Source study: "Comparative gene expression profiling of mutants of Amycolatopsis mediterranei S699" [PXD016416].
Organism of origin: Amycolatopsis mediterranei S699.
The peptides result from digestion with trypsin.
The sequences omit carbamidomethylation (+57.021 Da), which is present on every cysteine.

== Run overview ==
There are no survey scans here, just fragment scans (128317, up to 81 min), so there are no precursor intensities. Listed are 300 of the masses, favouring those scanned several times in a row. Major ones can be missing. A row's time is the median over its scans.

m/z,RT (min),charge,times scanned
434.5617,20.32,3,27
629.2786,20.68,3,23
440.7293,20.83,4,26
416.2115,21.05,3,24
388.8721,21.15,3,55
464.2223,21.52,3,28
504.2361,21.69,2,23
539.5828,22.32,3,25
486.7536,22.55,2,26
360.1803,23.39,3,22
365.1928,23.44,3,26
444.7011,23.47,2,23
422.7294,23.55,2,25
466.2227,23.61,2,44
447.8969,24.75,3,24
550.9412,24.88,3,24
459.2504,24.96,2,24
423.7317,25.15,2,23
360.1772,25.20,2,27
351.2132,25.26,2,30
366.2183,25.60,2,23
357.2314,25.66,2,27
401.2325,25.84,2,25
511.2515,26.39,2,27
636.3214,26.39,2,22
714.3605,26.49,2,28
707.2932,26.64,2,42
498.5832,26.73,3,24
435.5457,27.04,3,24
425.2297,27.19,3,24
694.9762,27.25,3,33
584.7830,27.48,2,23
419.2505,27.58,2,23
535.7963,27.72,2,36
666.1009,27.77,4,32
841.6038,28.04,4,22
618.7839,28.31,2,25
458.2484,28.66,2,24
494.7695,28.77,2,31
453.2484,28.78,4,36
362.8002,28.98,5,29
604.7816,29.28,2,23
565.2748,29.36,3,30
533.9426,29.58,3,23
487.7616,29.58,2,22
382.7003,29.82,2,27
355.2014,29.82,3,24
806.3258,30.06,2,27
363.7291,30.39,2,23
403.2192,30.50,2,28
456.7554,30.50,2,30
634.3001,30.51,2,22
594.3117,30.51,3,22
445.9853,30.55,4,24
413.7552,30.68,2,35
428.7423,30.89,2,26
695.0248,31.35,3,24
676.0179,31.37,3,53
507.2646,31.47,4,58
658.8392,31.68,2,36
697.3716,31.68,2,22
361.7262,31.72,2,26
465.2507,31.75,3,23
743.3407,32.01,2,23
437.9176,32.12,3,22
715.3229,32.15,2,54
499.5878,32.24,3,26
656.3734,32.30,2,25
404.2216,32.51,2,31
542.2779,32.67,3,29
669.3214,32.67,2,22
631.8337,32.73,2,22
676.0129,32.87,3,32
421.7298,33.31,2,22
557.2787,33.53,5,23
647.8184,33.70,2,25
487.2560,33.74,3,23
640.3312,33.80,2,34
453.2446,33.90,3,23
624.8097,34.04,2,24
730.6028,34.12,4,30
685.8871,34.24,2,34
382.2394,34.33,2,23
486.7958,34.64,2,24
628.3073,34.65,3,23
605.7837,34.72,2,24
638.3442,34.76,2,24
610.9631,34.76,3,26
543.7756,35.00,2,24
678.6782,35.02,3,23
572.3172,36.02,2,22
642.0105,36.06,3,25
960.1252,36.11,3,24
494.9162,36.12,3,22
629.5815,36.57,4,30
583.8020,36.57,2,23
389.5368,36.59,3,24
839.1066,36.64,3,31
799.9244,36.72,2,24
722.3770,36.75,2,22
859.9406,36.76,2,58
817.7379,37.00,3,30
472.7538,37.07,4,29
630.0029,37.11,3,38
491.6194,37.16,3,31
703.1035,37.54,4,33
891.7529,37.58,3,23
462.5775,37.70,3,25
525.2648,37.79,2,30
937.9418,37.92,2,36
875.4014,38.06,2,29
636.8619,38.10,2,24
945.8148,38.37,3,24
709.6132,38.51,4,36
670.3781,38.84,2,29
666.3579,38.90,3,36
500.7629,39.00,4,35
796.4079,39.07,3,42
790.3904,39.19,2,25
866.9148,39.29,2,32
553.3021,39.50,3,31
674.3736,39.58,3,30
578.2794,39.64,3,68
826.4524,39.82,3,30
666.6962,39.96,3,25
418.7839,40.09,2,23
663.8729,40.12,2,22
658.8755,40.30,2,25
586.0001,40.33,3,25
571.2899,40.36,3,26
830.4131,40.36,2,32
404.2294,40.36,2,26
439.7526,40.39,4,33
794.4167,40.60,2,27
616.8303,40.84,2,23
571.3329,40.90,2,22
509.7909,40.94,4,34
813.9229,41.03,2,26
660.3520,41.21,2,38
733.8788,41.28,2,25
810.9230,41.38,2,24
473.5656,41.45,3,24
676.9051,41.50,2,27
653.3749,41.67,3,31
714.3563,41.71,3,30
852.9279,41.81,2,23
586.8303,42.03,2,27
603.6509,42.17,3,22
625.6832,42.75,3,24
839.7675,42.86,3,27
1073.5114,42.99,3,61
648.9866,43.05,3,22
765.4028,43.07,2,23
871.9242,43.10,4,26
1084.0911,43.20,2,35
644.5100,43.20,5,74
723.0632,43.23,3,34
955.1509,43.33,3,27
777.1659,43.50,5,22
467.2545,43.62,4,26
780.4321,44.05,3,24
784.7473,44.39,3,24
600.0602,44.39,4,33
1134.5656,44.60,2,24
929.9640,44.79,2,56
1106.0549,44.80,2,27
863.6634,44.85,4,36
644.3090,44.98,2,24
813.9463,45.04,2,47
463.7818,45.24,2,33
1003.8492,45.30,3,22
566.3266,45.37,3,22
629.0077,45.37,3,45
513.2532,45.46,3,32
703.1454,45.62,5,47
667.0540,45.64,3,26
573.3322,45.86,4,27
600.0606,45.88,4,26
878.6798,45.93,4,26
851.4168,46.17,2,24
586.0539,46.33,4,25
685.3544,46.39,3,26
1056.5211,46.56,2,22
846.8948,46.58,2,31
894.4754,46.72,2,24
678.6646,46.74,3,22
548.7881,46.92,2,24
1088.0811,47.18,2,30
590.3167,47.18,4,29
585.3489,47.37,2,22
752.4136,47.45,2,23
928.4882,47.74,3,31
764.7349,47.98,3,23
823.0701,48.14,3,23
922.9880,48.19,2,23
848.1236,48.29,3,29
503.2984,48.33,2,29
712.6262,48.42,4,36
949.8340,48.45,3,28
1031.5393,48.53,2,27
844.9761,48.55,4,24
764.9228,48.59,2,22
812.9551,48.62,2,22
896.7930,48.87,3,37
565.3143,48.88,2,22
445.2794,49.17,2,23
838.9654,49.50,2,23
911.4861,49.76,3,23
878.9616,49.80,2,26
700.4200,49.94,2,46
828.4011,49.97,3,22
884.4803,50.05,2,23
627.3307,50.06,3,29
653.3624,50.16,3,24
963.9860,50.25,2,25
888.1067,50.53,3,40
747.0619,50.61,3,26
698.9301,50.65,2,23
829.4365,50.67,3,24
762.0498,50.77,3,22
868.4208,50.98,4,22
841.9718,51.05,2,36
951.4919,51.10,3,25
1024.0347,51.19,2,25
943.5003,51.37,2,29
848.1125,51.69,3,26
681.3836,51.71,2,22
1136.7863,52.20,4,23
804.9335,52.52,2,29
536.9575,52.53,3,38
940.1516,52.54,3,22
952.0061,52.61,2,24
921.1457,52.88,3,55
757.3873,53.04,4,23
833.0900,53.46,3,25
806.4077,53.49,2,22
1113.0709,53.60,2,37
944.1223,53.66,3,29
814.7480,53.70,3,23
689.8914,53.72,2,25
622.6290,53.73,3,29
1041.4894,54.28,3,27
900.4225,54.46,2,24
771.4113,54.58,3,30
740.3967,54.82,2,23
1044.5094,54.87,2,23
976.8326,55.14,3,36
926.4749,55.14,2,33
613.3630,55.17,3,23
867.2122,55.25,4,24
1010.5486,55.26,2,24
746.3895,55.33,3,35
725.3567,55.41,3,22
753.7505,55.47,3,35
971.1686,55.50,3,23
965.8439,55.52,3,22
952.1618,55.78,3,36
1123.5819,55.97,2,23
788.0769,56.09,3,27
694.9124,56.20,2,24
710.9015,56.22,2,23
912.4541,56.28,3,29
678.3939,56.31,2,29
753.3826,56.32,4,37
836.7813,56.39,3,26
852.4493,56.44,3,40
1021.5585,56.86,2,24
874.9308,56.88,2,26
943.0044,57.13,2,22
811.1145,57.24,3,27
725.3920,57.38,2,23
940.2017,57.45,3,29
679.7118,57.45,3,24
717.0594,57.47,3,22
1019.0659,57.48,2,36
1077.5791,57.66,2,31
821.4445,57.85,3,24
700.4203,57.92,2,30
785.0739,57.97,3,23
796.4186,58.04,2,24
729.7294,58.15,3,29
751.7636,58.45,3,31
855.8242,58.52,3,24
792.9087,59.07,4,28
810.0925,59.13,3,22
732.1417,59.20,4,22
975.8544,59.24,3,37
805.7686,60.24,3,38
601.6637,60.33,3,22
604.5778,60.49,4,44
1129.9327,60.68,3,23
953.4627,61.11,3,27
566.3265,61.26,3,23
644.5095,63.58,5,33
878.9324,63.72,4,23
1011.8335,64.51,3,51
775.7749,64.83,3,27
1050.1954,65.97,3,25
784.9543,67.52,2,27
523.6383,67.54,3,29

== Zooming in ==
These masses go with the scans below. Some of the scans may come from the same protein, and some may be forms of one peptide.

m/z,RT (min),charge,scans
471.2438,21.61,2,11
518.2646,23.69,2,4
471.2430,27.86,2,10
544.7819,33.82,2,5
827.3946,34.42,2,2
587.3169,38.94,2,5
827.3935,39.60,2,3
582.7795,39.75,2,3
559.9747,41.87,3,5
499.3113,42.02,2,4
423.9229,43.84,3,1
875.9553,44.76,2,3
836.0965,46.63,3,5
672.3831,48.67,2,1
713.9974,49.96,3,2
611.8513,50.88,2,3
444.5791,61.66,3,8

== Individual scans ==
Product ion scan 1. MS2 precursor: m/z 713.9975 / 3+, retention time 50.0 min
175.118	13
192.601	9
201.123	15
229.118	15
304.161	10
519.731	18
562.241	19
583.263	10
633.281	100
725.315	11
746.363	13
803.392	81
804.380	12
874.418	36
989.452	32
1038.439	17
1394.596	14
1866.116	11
ID: TPDPHDFLDLDAGLAEEER (confident, 99%)
Peak annotations:
* 175.118 = y1+
* 201.123 = int LD-CO
* 229.118 = int LD
* 304.161 = y2+
* 519.731 = b9++
* 562.241 = y4+
* 633.281 = y5+
* 746.363 = y6+
* 803.392 = y7+
* 874.418 = y8+
* 989.452 = y9+
* 1038.439 = b9+
* 1394.596 = b13+

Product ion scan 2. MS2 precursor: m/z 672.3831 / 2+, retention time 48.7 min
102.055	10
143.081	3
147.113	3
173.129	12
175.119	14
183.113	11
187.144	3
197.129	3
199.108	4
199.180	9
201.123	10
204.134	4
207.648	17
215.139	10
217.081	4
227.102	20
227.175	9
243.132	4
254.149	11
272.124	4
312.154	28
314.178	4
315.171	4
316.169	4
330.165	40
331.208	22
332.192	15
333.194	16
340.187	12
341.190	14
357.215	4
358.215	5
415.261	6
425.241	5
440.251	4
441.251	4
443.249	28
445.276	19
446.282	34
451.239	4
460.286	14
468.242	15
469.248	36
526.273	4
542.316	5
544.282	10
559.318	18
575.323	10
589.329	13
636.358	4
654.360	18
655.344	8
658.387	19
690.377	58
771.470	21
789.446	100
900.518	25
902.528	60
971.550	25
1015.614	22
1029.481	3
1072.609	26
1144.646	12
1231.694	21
ID: ASLTAELVLDGVR (confident, 99%)
Peak annotations:
* 102.055 = imm. E
* 175.119 = y1+
* 254.149 = b3-H2O+
* 314.178 = y3-NH3+
* 331.208 = y3+
* 559.318 = y5+
* 658.387 = y6+
* 771.470 = y7+
* 900.518 = y8+
* 971.550 = y9+
Probable second peptide in the scan: ISELLVTEALTR (2+, m/z 672.89): b2+ 201.123, b3+ 330.165, b4+ 443.249, y4+ 460.286, y5+ 589.329, y6+ 690.377, y7+ 789.446, y8+ 902.528, y9+ 1015.614, y11+ 1231.694

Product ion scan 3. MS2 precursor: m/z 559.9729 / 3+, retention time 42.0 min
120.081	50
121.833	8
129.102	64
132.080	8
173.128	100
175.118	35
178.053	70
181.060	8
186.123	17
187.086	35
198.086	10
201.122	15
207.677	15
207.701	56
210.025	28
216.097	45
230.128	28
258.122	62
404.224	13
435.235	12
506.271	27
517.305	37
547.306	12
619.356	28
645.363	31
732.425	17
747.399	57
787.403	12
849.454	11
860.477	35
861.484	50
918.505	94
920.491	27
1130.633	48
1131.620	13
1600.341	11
ID: SQFGKPLAGFQLTQR (confident, 99%)
Peak annotations:
* 120.081 = imm. F
* 175.118 = y1+
* 198.086 = b2-H2O+
* 216.097 = b2+
* 404.224 = y3+
* 517.305 = y4+
* 645.363 = y5+
* 849.454 = y7+
* 920.491 = y8+
* 1130.633 = y10+

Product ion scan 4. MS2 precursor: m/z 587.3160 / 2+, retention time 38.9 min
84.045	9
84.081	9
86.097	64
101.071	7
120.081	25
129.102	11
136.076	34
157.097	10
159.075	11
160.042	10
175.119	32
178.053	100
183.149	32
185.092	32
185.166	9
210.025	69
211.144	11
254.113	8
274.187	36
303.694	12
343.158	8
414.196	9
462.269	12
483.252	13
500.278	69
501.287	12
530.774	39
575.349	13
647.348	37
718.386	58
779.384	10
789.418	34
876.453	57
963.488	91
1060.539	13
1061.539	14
ID: LPSSAAFPEVR (confident, 99%)
Peak annotations:
* 84.045 = imm. E-H2O
* 86.097 = imm. L/I
* 120.081 = imm. F
* 157.097 = int PS-CO
* 159.075 = int SA
* 175.119 = y1+
* 183.149 = a2+
* 185.092 = int PS
* 211.144 = b2+
* 274.187 = y2+
* 343.158 = int PSSA
* 414.196 = int PSSAA
* 483.252 = y4-NH3+
* 500.278 = y4+
* 530.774 = y10++
* 647.348 = y5+
* 718.386 = y6+
* 789.418 = y7+
* 876.453 = y8+
* 963.488 = y9+
* 1060.539 = y10+
* 1061.539 = y10+ iso1

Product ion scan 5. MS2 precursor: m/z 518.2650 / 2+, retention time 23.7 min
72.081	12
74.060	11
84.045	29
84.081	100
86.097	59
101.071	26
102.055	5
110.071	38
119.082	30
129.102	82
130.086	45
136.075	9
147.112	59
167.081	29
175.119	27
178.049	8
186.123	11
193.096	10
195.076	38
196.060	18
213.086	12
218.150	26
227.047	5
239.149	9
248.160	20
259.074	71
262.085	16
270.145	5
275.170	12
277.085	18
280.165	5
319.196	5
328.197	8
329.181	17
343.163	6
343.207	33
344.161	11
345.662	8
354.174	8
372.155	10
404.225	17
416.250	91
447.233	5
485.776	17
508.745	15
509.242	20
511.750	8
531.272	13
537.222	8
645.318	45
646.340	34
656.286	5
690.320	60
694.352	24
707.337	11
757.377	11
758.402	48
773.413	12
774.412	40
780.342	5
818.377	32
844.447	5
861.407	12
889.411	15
ID: VRFDGDQAK (confident, 98%)
Peak annotations:
* 72.081 = imm. V
* 84.045 = imm. Q-NH3
* 84.081 = imm. K-NH3
* 101.071 = imm. Q
* 129.102 = y1-H2O+
* 130.086 = y1-NH3+
* 147.112 = y1+
* 218.150 = y2+
* 239.149 = b2-NH3+
* 328.197 = y3-H2O+
* 329.181 = y3-NH3+
* 345.662 = b6++
* 690.320 = b6+
* 780.342 = y7+
* 818.377 = b7+
* 889.411 = b8+
Probable second peptide in the scan: EM(ox)INDPATK (2+, m/z 517.74): y2+ 248.160, b2+ 277.085, y3+ 319.196, y4+ 416.250, y5+ 531.272, y6+ 645.318, y7+ 758.402

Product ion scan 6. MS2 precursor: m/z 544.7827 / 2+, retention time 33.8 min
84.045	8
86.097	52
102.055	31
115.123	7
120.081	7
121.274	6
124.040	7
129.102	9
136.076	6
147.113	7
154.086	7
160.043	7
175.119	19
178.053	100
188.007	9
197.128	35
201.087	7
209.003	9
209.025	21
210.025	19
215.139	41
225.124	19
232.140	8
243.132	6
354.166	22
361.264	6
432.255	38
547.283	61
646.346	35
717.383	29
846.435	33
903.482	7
ID: ELEAVDSGLR (confident, 99%)
Peak annotations:
* 84.045 = imm. E-H2O
* 86.097 = imm. L/I
* 102.055 = a1+
* 175.119 = y1+
* 201.087 = int EA
* 215.139 = a2+
* 225.124 = b2-H2O+
* 243.132 = b2+
* 354.166 = b3-H2O+
* 432.255 = y4+
* 547.283 = y5+
* 646.346 = y6+
* 717.383 = y7+
* 846.435 = y8+

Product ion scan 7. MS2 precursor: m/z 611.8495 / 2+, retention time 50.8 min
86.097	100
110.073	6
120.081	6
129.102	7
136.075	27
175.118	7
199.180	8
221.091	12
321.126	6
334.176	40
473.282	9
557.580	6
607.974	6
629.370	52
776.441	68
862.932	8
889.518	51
ID: YGILFGVVGAAR (confident, 99%)
Peak annotations:
* 86.097 = imm. L/I
* 120.081 = imm. F
* 136.075 = imm. Y
* 175.118 = y1+
* 221.091 = b2+
* 334.176 = b3+
* 473.282 = y5+
* 629.370 = y7+
* 776.441 = y8+
* 889.518 = y9+

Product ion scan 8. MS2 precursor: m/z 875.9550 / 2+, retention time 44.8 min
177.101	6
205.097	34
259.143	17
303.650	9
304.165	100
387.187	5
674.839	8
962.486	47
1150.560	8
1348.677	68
ID: GFVVPTSTPGFTANEVK (fairly confident, 90%)
Peak annotations:
* 177.101 = a2+
* 205.097 = b2+
* 304.165 = b3+
* 387.187 = int PTST
* 674.839 = y13++
* 962.486 = y9+
* 1150.560 = y11+
* 1348.677 = y13+

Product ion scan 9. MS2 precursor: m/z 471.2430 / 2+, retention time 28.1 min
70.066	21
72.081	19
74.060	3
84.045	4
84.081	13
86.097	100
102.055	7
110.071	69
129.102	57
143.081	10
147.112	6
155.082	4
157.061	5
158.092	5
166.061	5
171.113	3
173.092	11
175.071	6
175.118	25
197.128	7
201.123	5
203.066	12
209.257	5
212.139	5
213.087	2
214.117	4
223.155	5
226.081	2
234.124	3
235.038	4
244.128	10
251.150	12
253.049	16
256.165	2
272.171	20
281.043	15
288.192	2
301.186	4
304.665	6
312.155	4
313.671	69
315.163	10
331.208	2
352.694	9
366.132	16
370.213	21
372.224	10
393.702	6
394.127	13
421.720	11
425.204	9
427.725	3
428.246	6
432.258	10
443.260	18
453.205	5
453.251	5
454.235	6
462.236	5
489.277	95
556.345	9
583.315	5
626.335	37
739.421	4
ID: SDLHGTGVR (confident, 99%)
Peak annotations:
* 72.081 = imm. V
* 74.060 = imm. T
* 86.097 = imm. L/I
* 110.071 = imm. H
* 158.092 = y1-NH3+
* 175.071 = a2+
* 175.118 = y1+
* 203.066 = b2+
* 223.155 = int LH-CO
* 251.150 = int LH
* 304.665 = y6-H2O++
* 313.671 = y6++
* 315.163 = int GTGV
* 331.208 = y3+
* 370.213 = y7++
* 427.725 = y8++
* 432.258 = y4+
* 453.205 = b4+
* 462.236 = p-H2O++
* 489.277 = y5+
* 626.335 = y6+
* 739.421 = y7+

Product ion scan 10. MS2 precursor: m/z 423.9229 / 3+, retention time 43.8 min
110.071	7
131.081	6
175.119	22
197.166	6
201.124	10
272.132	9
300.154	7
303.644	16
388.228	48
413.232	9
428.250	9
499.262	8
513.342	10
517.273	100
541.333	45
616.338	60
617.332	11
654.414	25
ID: KLADLLVEVNR (confident, 99%)
Peak annotations:
* 175.119 = y1+
* 272.132 = y2-NH3+
* 300.154 = int LAD
* 388.228 = y3+
* 428.250 = b4+
* 499.262 = y4-H2O+
* 513.342 = a5+
* 517.273 = y4+
* 541.333 = b5+
* 616.338 = y5+
* 654.414 = b6+

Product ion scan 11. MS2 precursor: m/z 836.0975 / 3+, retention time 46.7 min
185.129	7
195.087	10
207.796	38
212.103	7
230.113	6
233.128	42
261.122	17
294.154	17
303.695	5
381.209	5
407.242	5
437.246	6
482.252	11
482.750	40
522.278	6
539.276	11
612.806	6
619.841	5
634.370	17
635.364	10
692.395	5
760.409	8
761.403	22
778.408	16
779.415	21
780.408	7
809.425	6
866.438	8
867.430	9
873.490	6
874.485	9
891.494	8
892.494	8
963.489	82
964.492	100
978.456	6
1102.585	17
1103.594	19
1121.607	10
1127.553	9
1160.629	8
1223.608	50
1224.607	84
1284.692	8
ID: GHVINIGSIAGTYPYPGGNVYGATK (fairly confident, 90%)
Peak annotations:
* 185.129 = int IA
* 195.087 = b2+
* 212.103 = int PGG
* 230.113 = int AGT
* 233.128 = int YP-CO
* 261.122 = int YP
* 294.154 = b3+
* 407.242 = b4+
* 437.246 = b9-H2O++
* 482.252 = y10++
* 539.276 = y5+
* 634.370 = b6+
* 760.409 = b8-H2O+
* 761.403 = b8-NH3+
* 778.408 = b8+
* 809.425 = y8+
* 866.438 = y9+
* 873.490 = b9-H2O+
* 874.485 = b9-NH3+
* 891.494 = b9+
* 892.494 = b9+ iso1
* 963.489 = y10+
* 1102.585 = b12-H2O+
* 1103.594 = b12-NH3+
* 1223.608 = y12+

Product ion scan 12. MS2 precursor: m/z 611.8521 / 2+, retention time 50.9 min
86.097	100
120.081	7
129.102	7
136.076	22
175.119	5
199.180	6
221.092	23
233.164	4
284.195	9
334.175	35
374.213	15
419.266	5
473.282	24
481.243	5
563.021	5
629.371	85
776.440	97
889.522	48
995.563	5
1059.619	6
Same precursor as scan 7 and at about the same time. Shared peaks include that scan's b2+, b3+, y1+, y5+, y7+, y8+ and y9+.
ID: YGILFGVVGAAR (confident, 99%)
Peak annotations:
* 86.097 = imm. L/I
* 120.081 = imm. F
* 136.076 = imm. Y
* 175.119 = y1+
* 221.092 = b2+
* 284.195 = int GIL
* 334.175 = b3+
* 374.213 = y4+
* 473.282 = y5+
* 629.371 = y7+
* 776.440 = y8+
* 889.522 = y9+
* 1059.619 = y11+

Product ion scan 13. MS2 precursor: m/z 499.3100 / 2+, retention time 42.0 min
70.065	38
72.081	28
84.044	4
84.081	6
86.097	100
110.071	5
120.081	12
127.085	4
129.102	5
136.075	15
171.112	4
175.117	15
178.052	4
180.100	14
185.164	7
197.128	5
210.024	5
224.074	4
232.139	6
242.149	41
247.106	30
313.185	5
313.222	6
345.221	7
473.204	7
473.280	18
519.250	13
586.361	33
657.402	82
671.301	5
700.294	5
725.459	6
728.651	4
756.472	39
ID: AGLVALQIGR (confident, 99%)
Peak annotations:
* 72.081 = imm. V
* 84.044 = imm. Q-NH3
* 86.097 = imm. L/I
* 171.112 = int GL
* 175.117 = y1+
* 232.139 = y2+
* 242.149 = b3+
* 313.185 = int ALQ
* 345.221 = y3+
* 473.280 = y4+
* 586.361 = y5+
* 657.402 = y6+
* 756.472 = y7+

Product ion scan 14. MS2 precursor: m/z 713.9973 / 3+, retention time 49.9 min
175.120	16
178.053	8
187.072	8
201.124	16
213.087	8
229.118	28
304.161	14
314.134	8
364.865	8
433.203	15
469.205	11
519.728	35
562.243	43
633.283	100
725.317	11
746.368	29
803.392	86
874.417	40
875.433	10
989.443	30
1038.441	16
Same precursor as scan 1 and at about the same time. Recurring here: that scan's y1+, y2+, y4+, y5+, y6+, y7+, y8+ and y9+.
ID: TPDPHDFLDLDAGLAEEER (confident, 99%)
Peak annotations:
* 175.120 = y1+
* 187.072 = int DA
* 201.124 = int LD-CO
* 213.087 = int PD
* 229.118 = int LD
* 304.161 = y2+
* 314.134 = b3+
* 433.203 = y3+
* 519.728 = b9++
* 562.243 = y4+
* 633.283 = y5+
* 746.368 = y6+
* 803.392 = y7+
* 874.417 = y8+
* 989.443 = y9+
* 1038.441 = b9+

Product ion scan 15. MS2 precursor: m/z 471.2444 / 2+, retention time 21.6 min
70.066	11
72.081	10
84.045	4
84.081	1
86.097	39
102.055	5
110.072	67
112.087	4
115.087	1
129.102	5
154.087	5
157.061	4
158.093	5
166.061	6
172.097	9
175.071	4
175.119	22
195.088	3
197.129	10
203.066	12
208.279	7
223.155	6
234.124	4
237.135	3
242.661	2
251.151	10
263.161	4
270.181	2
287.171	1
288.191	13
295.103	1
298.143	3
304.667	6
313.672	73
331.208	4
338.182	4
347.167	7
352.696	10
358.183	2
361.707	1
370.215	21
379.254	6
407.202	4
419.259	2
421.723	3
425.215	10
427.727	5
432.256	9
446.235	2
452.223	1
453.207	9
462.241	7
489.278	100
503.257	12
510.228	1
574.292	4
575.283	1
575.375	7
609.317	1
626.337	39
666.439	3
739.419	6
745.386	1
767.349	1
Same precursor as scan 9, but 6 min earlier. The peaks in common include scan 9's y3+, y4+, y5+, y6+, y6++, y7+, y7++ and y8++.
ID: SDLHGTGVR (confident, 99%)
Peak annotations:
* 72.081 = imm. V
* 86.097 = imm. L/I
* 110.072 = imm. H
* 112.087 = imm. R-NH3
* 158.093 = y1-NH3+
* 175.071 = a2+
* 175.119 = y1+
* 195.088 = int HG
* 203.066 = b2+
* 223.155 = int LH-CO
* 251.151 = int LH
* 298.143 = b3-H2O+
* 304.667 = y6-H2O++
* 313.672 = y6++
* 331.208 = y3+
* 370.215 = y7++
* 425.215 = a4+
* 427.727 = y8++
* 432.256 = y4+
* 453.207 = b4+
* 462.241 = p-H2O++
* 489.278 = y5+
* 510.228 = b5+
* 626.337 = y6+
* 739.419 = y7+
Probable second peptide in the scan: VHDENNEAGVGDR (3+, m/z 471.21): b2+ 237.135, y3+ 347.167, y4+ 446.235, y5+ 503.257, y6+ 574.292

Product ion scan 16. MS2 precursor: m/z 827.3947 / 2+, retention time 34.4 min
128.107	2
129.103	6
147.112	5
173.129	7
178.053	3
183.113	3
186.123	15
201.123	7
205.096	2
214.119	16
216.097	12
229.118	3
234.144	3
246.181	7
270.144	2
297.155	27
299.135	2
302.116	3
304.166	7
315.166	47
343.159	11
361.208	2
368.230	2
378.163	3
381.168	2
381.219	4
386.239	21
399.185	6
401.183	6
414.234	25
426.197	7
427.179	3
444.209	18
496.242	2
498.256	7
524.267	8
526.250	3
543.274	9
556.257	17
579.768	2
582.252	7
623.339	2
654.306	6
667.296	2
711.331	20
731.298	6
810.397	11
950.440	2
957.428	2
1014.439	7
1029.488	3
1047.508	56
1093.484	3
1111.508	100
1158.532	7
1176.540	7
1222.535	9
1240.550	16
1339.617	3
ID: VTNVEPGM(ox)VGGTDFSK (confident, 99%)
Peak annotations:
* 129.103 = y1-H2O+
* 147.112 = y1+
* 173.129 = a2+
* 183.113 = b2-H2O+
* 186.123 = int NV-CO
* 201.123 = b2+
* 214.119 = int NV
* 216.097 = int TN
* 229.118 = int VE
* 234.144 = y2+
* 297.155 = b3-H2O+
* 302.116 = int PGM(ox)
* 315.166 = b3+
* 343.159 = int NVE
* 386.239 = a4+
* 401.183 = int PGM(ox)V
* 414.234 = b4+
* 444.209 = int TNVE
* 496.242 = y4+
* 526.250 = b5-NH3+
* 543.274 = b5+
* 556.257 = y11++
* 654.306 = y6+
* 711.331 = y7+
* 810.397 = y8+
* 957.428 = y9+
* 1047.508 = y11-CH4SO+
* 1111.508 = y11+
* 1158.532 = b12+
* 1222.535 = y12-H2O+
* 1240.550 = y12+
* 1339.617 = y13+

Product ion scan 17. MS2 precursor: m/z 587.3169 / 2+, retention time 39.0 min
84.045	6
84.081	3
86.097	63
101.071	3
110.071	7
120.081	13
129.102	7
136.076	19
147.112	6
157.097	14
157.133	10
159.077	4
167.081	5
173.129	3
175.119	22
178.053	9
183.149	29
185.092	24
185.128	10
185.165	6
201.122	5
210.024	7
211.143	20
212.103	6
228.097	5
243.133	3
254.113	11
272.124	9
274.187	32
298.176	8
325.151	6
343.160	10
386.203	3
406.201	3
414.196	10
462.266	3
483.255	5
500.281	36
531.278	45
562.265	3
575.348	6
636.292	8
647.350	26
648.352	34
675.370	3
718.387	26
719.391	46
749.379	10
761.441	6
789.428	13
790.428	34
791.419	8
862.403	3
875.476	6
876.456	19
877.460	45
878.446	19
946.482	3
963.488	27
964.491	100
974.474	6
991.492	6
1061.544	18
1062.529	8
The same precursor as scan 4 and at about the same time. Shared peaks include that scan's y1+, y2+, y4+, y5+, y6+, y7+, y8+ and y9+.
ID: LPSSAAFPEVR (confident, 99%)
Peak annotations:
* 84.045 = imm. E-H2O
* 86.097 = imm. L/I
* 120.081 = imm. F
* 175.119 = y1+
* 183.149 = a2+
* 211.143 = b2+
* 254.113 = int PSS-H2O
* 272.124 = int PSS
* 274.187 = y2+
* 298.176 = b3+
* 343.160 = int PSSA
* 386.203 = y3-NH3+
* 414.196 = int PSSAA
* 483.255 = y4-NH3+
* 500.281 = y4+
* 647.350 = y5+
* 718.387 = y6+
* 789.428 = y7+
* 876.456 = y8+
* 963.488 = y9+

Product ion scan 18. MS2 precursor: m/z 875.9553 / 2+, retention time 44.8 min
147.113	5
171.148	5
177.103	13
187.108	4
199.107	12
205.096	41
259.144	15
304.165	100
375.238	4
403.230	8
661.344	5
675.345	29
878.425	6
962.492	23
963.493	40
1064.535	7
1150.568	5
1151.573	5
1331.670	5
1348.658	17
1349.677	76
Same precursor as scan 8 and at about the same time. Shared peaks include that scan's b2+, b3+, y9+, y11+ and y13+.
ID: GFVVPTSTPGFTANEVK (fairly confident, 90%)
Peak annotations:
* 147.113 = y1+
* 177.103 = a2+
* 199.107 = int PT
* 205.096 = b2+
* 304.165 = b3+
* 375.238 = a4+
* 403.230 = b4+
* 661.344 = y6+
* 962.492 = y9+
* 1150.568 = y11+
* 1151.573 = y11+ iso1
* 1348.658 = y13+

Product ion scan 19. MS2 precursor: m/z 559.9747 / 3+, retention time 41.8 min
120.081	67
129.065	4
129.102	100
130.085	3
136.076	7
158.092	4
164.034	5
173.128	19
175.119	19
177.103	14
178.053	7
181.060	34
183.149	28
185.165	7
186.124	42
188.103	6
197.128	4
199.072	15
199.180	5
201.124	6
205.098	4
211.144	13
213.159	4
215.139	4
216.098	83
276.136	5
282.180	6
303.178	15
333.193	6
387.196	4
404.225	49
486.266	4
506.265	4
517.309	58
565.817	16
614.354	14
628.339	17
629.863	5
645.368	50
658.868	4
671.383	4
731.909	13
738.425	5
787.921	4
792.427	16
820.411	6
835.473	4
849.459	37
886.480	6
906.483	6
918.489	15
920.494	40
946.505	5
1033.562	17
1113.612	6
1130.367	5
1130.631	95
The same precursor as scan 3 and at about the same time. Recurring here: that scan's b2+, y1+, y3+, y4+, y5+, y7+, y8+ and y10+.
ID: SQFGKPLAGFQLTQR (confident, 99%)
Peak annotations:
* 120.081 = imm. F
* 129.065 = int AG
* 158.092 = y1-NH3+
* 175.119 = y1+
* 177.103 = int FG-CO
* 183.149 = int PL-CO
* 186.124 = int GK
* 188.103 = a2+
* 197.128 = int LT-H2O
* 199.072 = b2-NH3+
* 205.098 = int FG
* 211.144 = int PL
* 215.139 = int LT
* 216.098 = b2+
* 276.136 = int QF
* 282.180 = int PLA
* 303.178 = y2+
* 333.193 = int FGK
* 387.196 = y3-NH3+
* 404.225 = y3+
* 517.309 = y4+
* 565.817 = y10++
* 628.339 = y5-NH3+
* 629.863 = y11++
* 645.368 = y5+
* 731.909 = y13++
* 849.459 = y7+
* 886.480 = b9+
* 920.494 = y8+
* 1113.612 = y10-NH3+
* 1130.631 = y10+

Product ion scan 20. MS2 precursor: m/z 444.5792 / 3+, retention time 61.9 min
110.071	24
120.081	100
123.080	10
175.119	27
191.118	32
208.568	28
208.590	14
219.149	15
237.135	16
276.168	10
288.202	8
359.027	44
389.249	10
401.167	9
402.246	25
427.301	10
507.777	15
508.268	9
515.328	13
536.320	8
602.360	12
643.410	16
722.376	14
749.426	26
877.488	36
ID: AFVHQFSLNLR (confident, 99%)
Peak annotations:
* 110.071 = imm. H
* 120.081 = imm. F
* 175.119 = y1+
* 191.118 = a2+
* 237.135 = int VH
* 288.202 = y2+
* 402.246 = y3+
* 507.777 = y8++
* 515.328 = y4+
* 602.360 = y5+
* 749.426 = y6+
* 877.488 = y7+

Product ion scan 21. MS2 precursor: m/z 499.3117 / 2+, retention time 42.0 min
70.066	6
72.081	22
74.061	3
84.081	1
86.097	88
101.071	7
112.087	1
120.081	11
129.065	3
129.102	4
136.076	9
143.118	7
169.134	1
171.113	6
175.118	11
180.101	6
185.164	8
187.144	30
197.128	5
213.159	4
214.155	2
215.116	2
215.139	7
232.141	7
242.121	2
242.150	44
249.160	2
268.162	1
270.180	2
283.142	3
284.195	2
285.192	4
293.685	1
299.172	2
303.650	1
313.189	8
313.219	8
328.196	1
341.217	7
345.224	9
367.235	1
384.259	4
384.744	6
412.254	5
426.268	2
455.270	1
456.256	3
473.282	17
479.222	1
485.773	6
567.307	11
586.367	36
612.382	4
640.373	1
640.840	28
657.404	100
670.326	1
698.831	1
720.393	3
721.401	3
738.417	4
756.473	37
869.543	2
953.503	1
The same precursor as scan 13 and at about the same time. Recurring here: scan 13's b3+, y1+, y2+, y3+, y4+, y5+, y6+ and y7+.
ID: AGLVALQIGR (confident, 99%)
Peak annotations:
* 72.081 = imm. V
* 86.097 = imm. L/I
* 101.071 = a2+
* 112.087 = imm. R-NH3
* 129.065 = b2+
* 143.118 = int GL-CO
* 171.113 = int GL
* 175.118 = y1+
* 185.164 = int LV-CO
* 213.159 = int LV
* 214.155 = a3+
* 215.116 = y2-NH3+
* 232.141 = y2+
* 242.150 = b3+
* 270.180 = int GLV
* 284.195 = int LVA
* 293.685 = y5++
* 299.172 = int QIG
* 313.189 = int ALQ
* 328.196 = y3-NH3+
* 341.217 = b4+
* 345.224 = y3+
* 384.259 = a5+
* 412.254 = b5+
* 426.268 = int ALQI
* 455.270 = y4-H2O+
* 456.256 = y4-NH3+
* 473.282 = y4+
* 586.367 = y5+
* 640.373 = y6-NH3+
* 657.404 = y6+
* 756.473 = y7+

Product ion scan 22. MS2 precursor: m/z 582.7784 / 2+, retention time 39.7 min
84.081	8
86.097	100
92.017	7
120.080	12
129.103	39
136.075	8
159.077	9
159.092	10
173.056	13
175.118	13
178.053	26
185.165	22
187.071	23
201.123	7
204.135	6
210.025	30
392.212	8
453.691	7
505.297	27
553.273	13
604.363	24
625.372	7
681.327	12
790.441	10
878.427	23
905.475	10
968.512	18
ID: DGSDWVLSGTK (confident, 99%)
Peak annotations:
* 84.081 = imm. K-NH3
* 86.097 = imm. L/I
* 129.103 = y1-H2O+
* 159.077 = int GT
* 159.092 = imm. W
* 173.056 = b2+
* 201.123 = int LS
* 392.212 = y4+
* 505.297 = y5+
* 604.363 = y6+
* 790.441 = y7+
* 905.475 = y8+
Probable second peptide in the scan: LRNQLLDDVQGGYTR (3+, m/z 583.30): y1+ 175.118, y5+ 553.273, b5+ 625.372, y6+ 681.327, b8+ 968.512

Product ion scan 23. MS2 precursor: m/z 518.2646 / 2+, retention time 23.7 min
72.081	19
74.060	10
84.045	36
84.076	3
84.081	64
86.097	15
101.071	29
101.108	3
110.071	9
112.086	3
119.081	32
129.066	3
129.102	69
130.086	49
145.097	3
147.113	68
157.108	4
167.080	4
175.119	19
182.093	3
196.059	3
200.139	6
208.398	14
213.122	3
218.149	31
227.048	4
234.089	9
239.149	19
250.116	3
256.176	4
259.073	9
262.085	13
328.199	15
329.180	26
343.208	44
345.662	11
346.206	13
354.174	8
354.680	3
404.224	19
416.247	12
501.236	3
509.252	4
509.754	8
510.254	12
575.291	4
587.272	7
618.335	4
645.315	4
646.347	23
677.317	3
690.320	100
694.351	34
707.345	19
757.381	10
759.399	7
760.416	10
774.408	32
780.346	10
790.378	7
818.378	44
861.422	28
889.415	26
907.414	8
Same precursor as scan 5 and at about the same time. Shared peaks include that scan's b6+, b6++, b7+, b8+, y1+, y2+ and y7+.
ID: VRFDGDQAK (confident, 99%)
Peak annotations:
* 72.081 = imm. V
* 84.045 = imm. Q-NH3
* 84.081 = imm. K-NH3
* 101.071 = imm. Q
* 101.108 = imm. K
* 112.086 = imm. R-NH3
* 129.102 = y1-H2O+
* 130.086 = y1-NH3+
* 147.113 = y1+
* 200.139 = y2-H2O+
* 218.149 = y2+
* 239.149 = b2-NH3+
* 256.176 = b2+
* 328.199 = y3-H2O+
* 329.180 = y3-NH3+
* 345.662 = b6++
* 346.206 = y3+
* 501.236 = b4-NH3+
* 509.252 = p-H2O++
* 509.754 = p-NH3++
* 575.291 = b5+
* 690.320 = b6+
* 780.346 = y7+
* 790.378 = a7+
* 818.378 = b7+
* 861.422 = a8+
* 889.415 = b8+

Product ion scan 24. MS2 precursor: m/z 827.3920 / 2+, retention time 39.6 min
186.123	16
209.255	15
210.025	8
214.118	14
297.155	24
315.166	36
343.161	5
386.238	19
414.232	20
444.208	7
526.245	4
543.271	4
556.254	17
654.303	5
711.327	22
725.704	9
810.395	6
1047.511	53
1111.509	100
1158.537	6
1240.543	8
Same precursor as scan 16, but 5 min later. Recurring here: scan 16's b5+, b12+, y6+, y7+, y8+, y11+, y11++ and y12+.
ID: VTNVEPGM(ox)VGGTDFSK (fairly confident, 90%)
Peak annotations:
* 186.123 = int NV-CO
* 214.118 = int NV
* 297.155 = b3-H2O+
* 315.166 = b3+
* 343.161 = int NVE
* 386.238 = a4+
* 414.232 = b4+
* 444.208 = int TNVE
* 526.245 = b5-NH3+
* 543.271 = b5+
* 556.254 = y11++
* 654.303 = y6+
* 711.327 = y7+
* 810.395 = y8+
* 1111.509 = y11+
* 1158.537 = b12+
* 1240.543 = y12+

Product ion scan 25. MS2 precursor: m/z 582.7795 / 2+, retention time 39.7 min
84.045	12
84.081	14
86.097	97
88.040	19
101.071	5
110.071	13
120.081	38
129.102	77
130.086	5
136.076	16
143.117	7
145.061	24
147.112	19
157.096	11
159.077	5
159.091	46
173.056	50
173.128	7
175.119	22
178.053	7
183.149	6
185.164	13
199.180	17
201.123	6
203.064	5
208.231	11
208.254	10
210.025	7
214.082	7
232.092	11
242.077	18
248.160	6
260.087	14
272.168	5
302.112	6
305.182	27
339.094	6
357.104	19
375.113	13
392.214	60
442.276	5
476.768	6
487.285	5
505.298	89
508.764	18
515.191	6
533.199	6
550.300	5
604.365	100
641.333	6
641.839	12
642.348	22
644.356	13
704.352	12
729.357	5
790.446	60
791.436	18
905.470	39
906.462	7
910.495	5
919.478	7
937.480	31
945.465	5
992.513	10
Same precursor as scan 22 and at about the same time. The peaks in common include scan 22's b2+, y4+, y5+, y6+, y7+ and y8+.
ID: DGSDWVLSGTK (confident, 99%)
Peak annotations:
* 84.081 = imm. K-NH3
* 86.097 = imm. L/I
* 88.040 = a1+
* 129.102 = y1-H2O+
* 130.086 = y1-NH3+
* 145.061 = a2+
* 147.112 = y1+
* 159.077 = int GT
* 159.091 = imm. W
* 173.056 = b2+
* 173.128 = int LS-CO
* 201.123 = int LS
* 203.064 = int SD
* 232.092 = a3+
* 242.077 = b3-H2O+
* 248.160 = y2+
* 260.087 = b3+
* 302.112 = int DW
* 305.182 = y3+
* 357.104 = b4-H2O+
* 375.113 = b4+
* 392.214 = y4+
* 487.285 = y5-H2O+
* 505.298 = y5+
* 604.365 = y6+
* 790.446 = y7+
* 905.470 = y8+
* 992.513 = y9+

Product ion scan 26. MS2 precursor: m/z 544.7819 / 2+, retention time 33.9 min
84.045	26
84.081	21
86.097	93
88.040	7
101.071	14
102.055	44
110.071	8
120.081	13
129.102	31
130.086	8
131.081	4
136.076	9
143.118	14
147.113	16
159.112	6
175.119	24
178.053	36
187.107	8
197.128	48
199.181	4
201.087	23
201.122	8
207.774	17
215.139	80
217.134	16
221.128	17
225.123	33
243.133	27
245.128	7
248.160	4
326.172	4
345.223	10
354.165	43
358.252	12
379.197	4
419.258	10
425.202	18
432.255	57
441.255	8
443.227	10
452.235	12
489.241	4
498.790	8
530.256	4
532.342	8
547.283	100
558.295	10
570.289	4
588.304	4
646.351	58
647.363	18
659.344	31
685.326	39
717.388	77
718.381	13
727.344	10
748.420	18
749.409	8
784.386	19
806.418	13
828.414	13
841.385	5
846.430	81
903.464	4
The same precursor as scan 6 and at about the same time. The peaks in common include that scan's b2+, y1+, y4+, y5+, y6+, y7+ and y8+.
ID: ELEAVDSGLR (confident, 99%)
Peak annotations:
* 84.045 = imm. E-H2O
* 86.097 = imm. L/I
* 88.040 = imm. D
* 102.055 = a1+
* 175.119 = y1+
* 201.087 = int EA
* 215.139 = a2+
* 225.123 = b2-H2O+
* 243.133 = b2+
* 345.223 = y3+
* 354.165 = b3-H2O+
* 425.202 = b4-H2O+
* 432.255 = y4+
* 530.256 = y5-NH3+
* 547.283 = y5+
* 646.351 = y6+
* 717.388 = y7+
* 828.414 = y8-H2O+
* 846.430 = y8+

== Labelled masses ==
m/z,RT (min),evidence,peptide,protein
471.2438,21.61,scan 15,SDLHGTGVR,Short-chain dehydrogenase/reductase SDR (A0A9R0UC49)
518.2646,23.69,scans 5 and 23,VRFDGDQAK,Short-chain dehydrogenase/reductase SDR (A0A9R0UC49)
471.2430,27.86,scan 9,SDLHGTGVR,Short-chain dehydrogenase/reductase SDR (A0A9R0UC49)
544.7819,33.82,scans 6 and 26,ELEAVDSGLR,glutaryl-CoA dehydrogenase (ETF) (A0A9R0U7N3)
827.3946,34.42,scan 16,VTNVEPGM(ox)VGGTDFSK,Short-chain dehydrogenase/reductase SDR (A0A9R0UC49)
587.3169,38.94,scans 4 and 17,LPSSAAFPEVR,glutaryl-CoA dehydrogenase (ETF) (A0A9R0U7N3)
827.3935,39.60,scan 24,VTNVEPGM(ox)VGGTDFSK,Short-chain dehydrogenase/reductase SDR (A0A9R0UC49)
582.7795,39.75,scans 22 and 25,DGSDWVLSGTK,glutaryl-CoA dehydrogenase (ETF) (A0A9R0U7N3)
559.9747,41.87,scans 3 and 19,SQFGKPLAGFQLTQR,glutaryl-CoA dehydrogenase (ETF) (A0A9R0U7N3)
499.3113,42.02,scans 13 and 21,AGLVALQIGR,glutaryl-CoA dehydrogenase (ETF) (A0A9R0U7N3)
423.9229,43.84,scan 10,KLADLLVEVNR,glutaryl-CoA dehydrogenase (ETF) (A0A9R0U7N3)
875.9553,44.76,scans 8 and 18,GFVVPTSTPGFTANEVK,glutaryl-CoA dehydrogenase (ETF) (A0A9R0U7N3)
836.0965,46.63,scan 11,GHVINIGSIAGTYPYPGGNVYGATK,Short-chain dehydrogenase/reductase SDR (A0A9R0UC49)
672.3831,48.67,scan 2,ASLTAELVLDGVR,glutaryl-CoA dehydrogenase (ETF) (A0A9R0U7N3)
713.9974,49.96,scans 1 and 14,TPDPHDFLDLDAGLAEEER,glutaryl-CoA dehydrogenase (ETF) (A0A9R0U7N3)
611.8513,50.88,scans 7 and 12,YGILFGVVGAAR,glutaryl-CoA dehydrogenase (ETF) (A0A9R0U7N3)
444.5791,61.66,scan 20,AFVHQFSLNLR,Short-chain dehydrogenase/reductase SDR (A0A9R0UC49)

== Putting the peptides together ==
- Scans 1, 2, 3, 4, 6, 7, 8, 10, 12, 13, 14, 17, 18, 19, 21, 22, 25 and 26: 10 peptides of glutaryl-CoA dehydrogenase (ETF) (RAM_11540, A0A9R0U7N3). These scans cover residues 4-22, 87-96, 156-166, 190-206, 213-236, 250-261 and 275-310 of its 390 residues.
- Scans 5, 9, 11, 15, 16, 20, 23 and 24: 5 peptides of Short-chain dehydrogenase/reductase SDR (RAM_35405, A0A9R0UC49). These scans cover residues 130-199 of its 253 residues.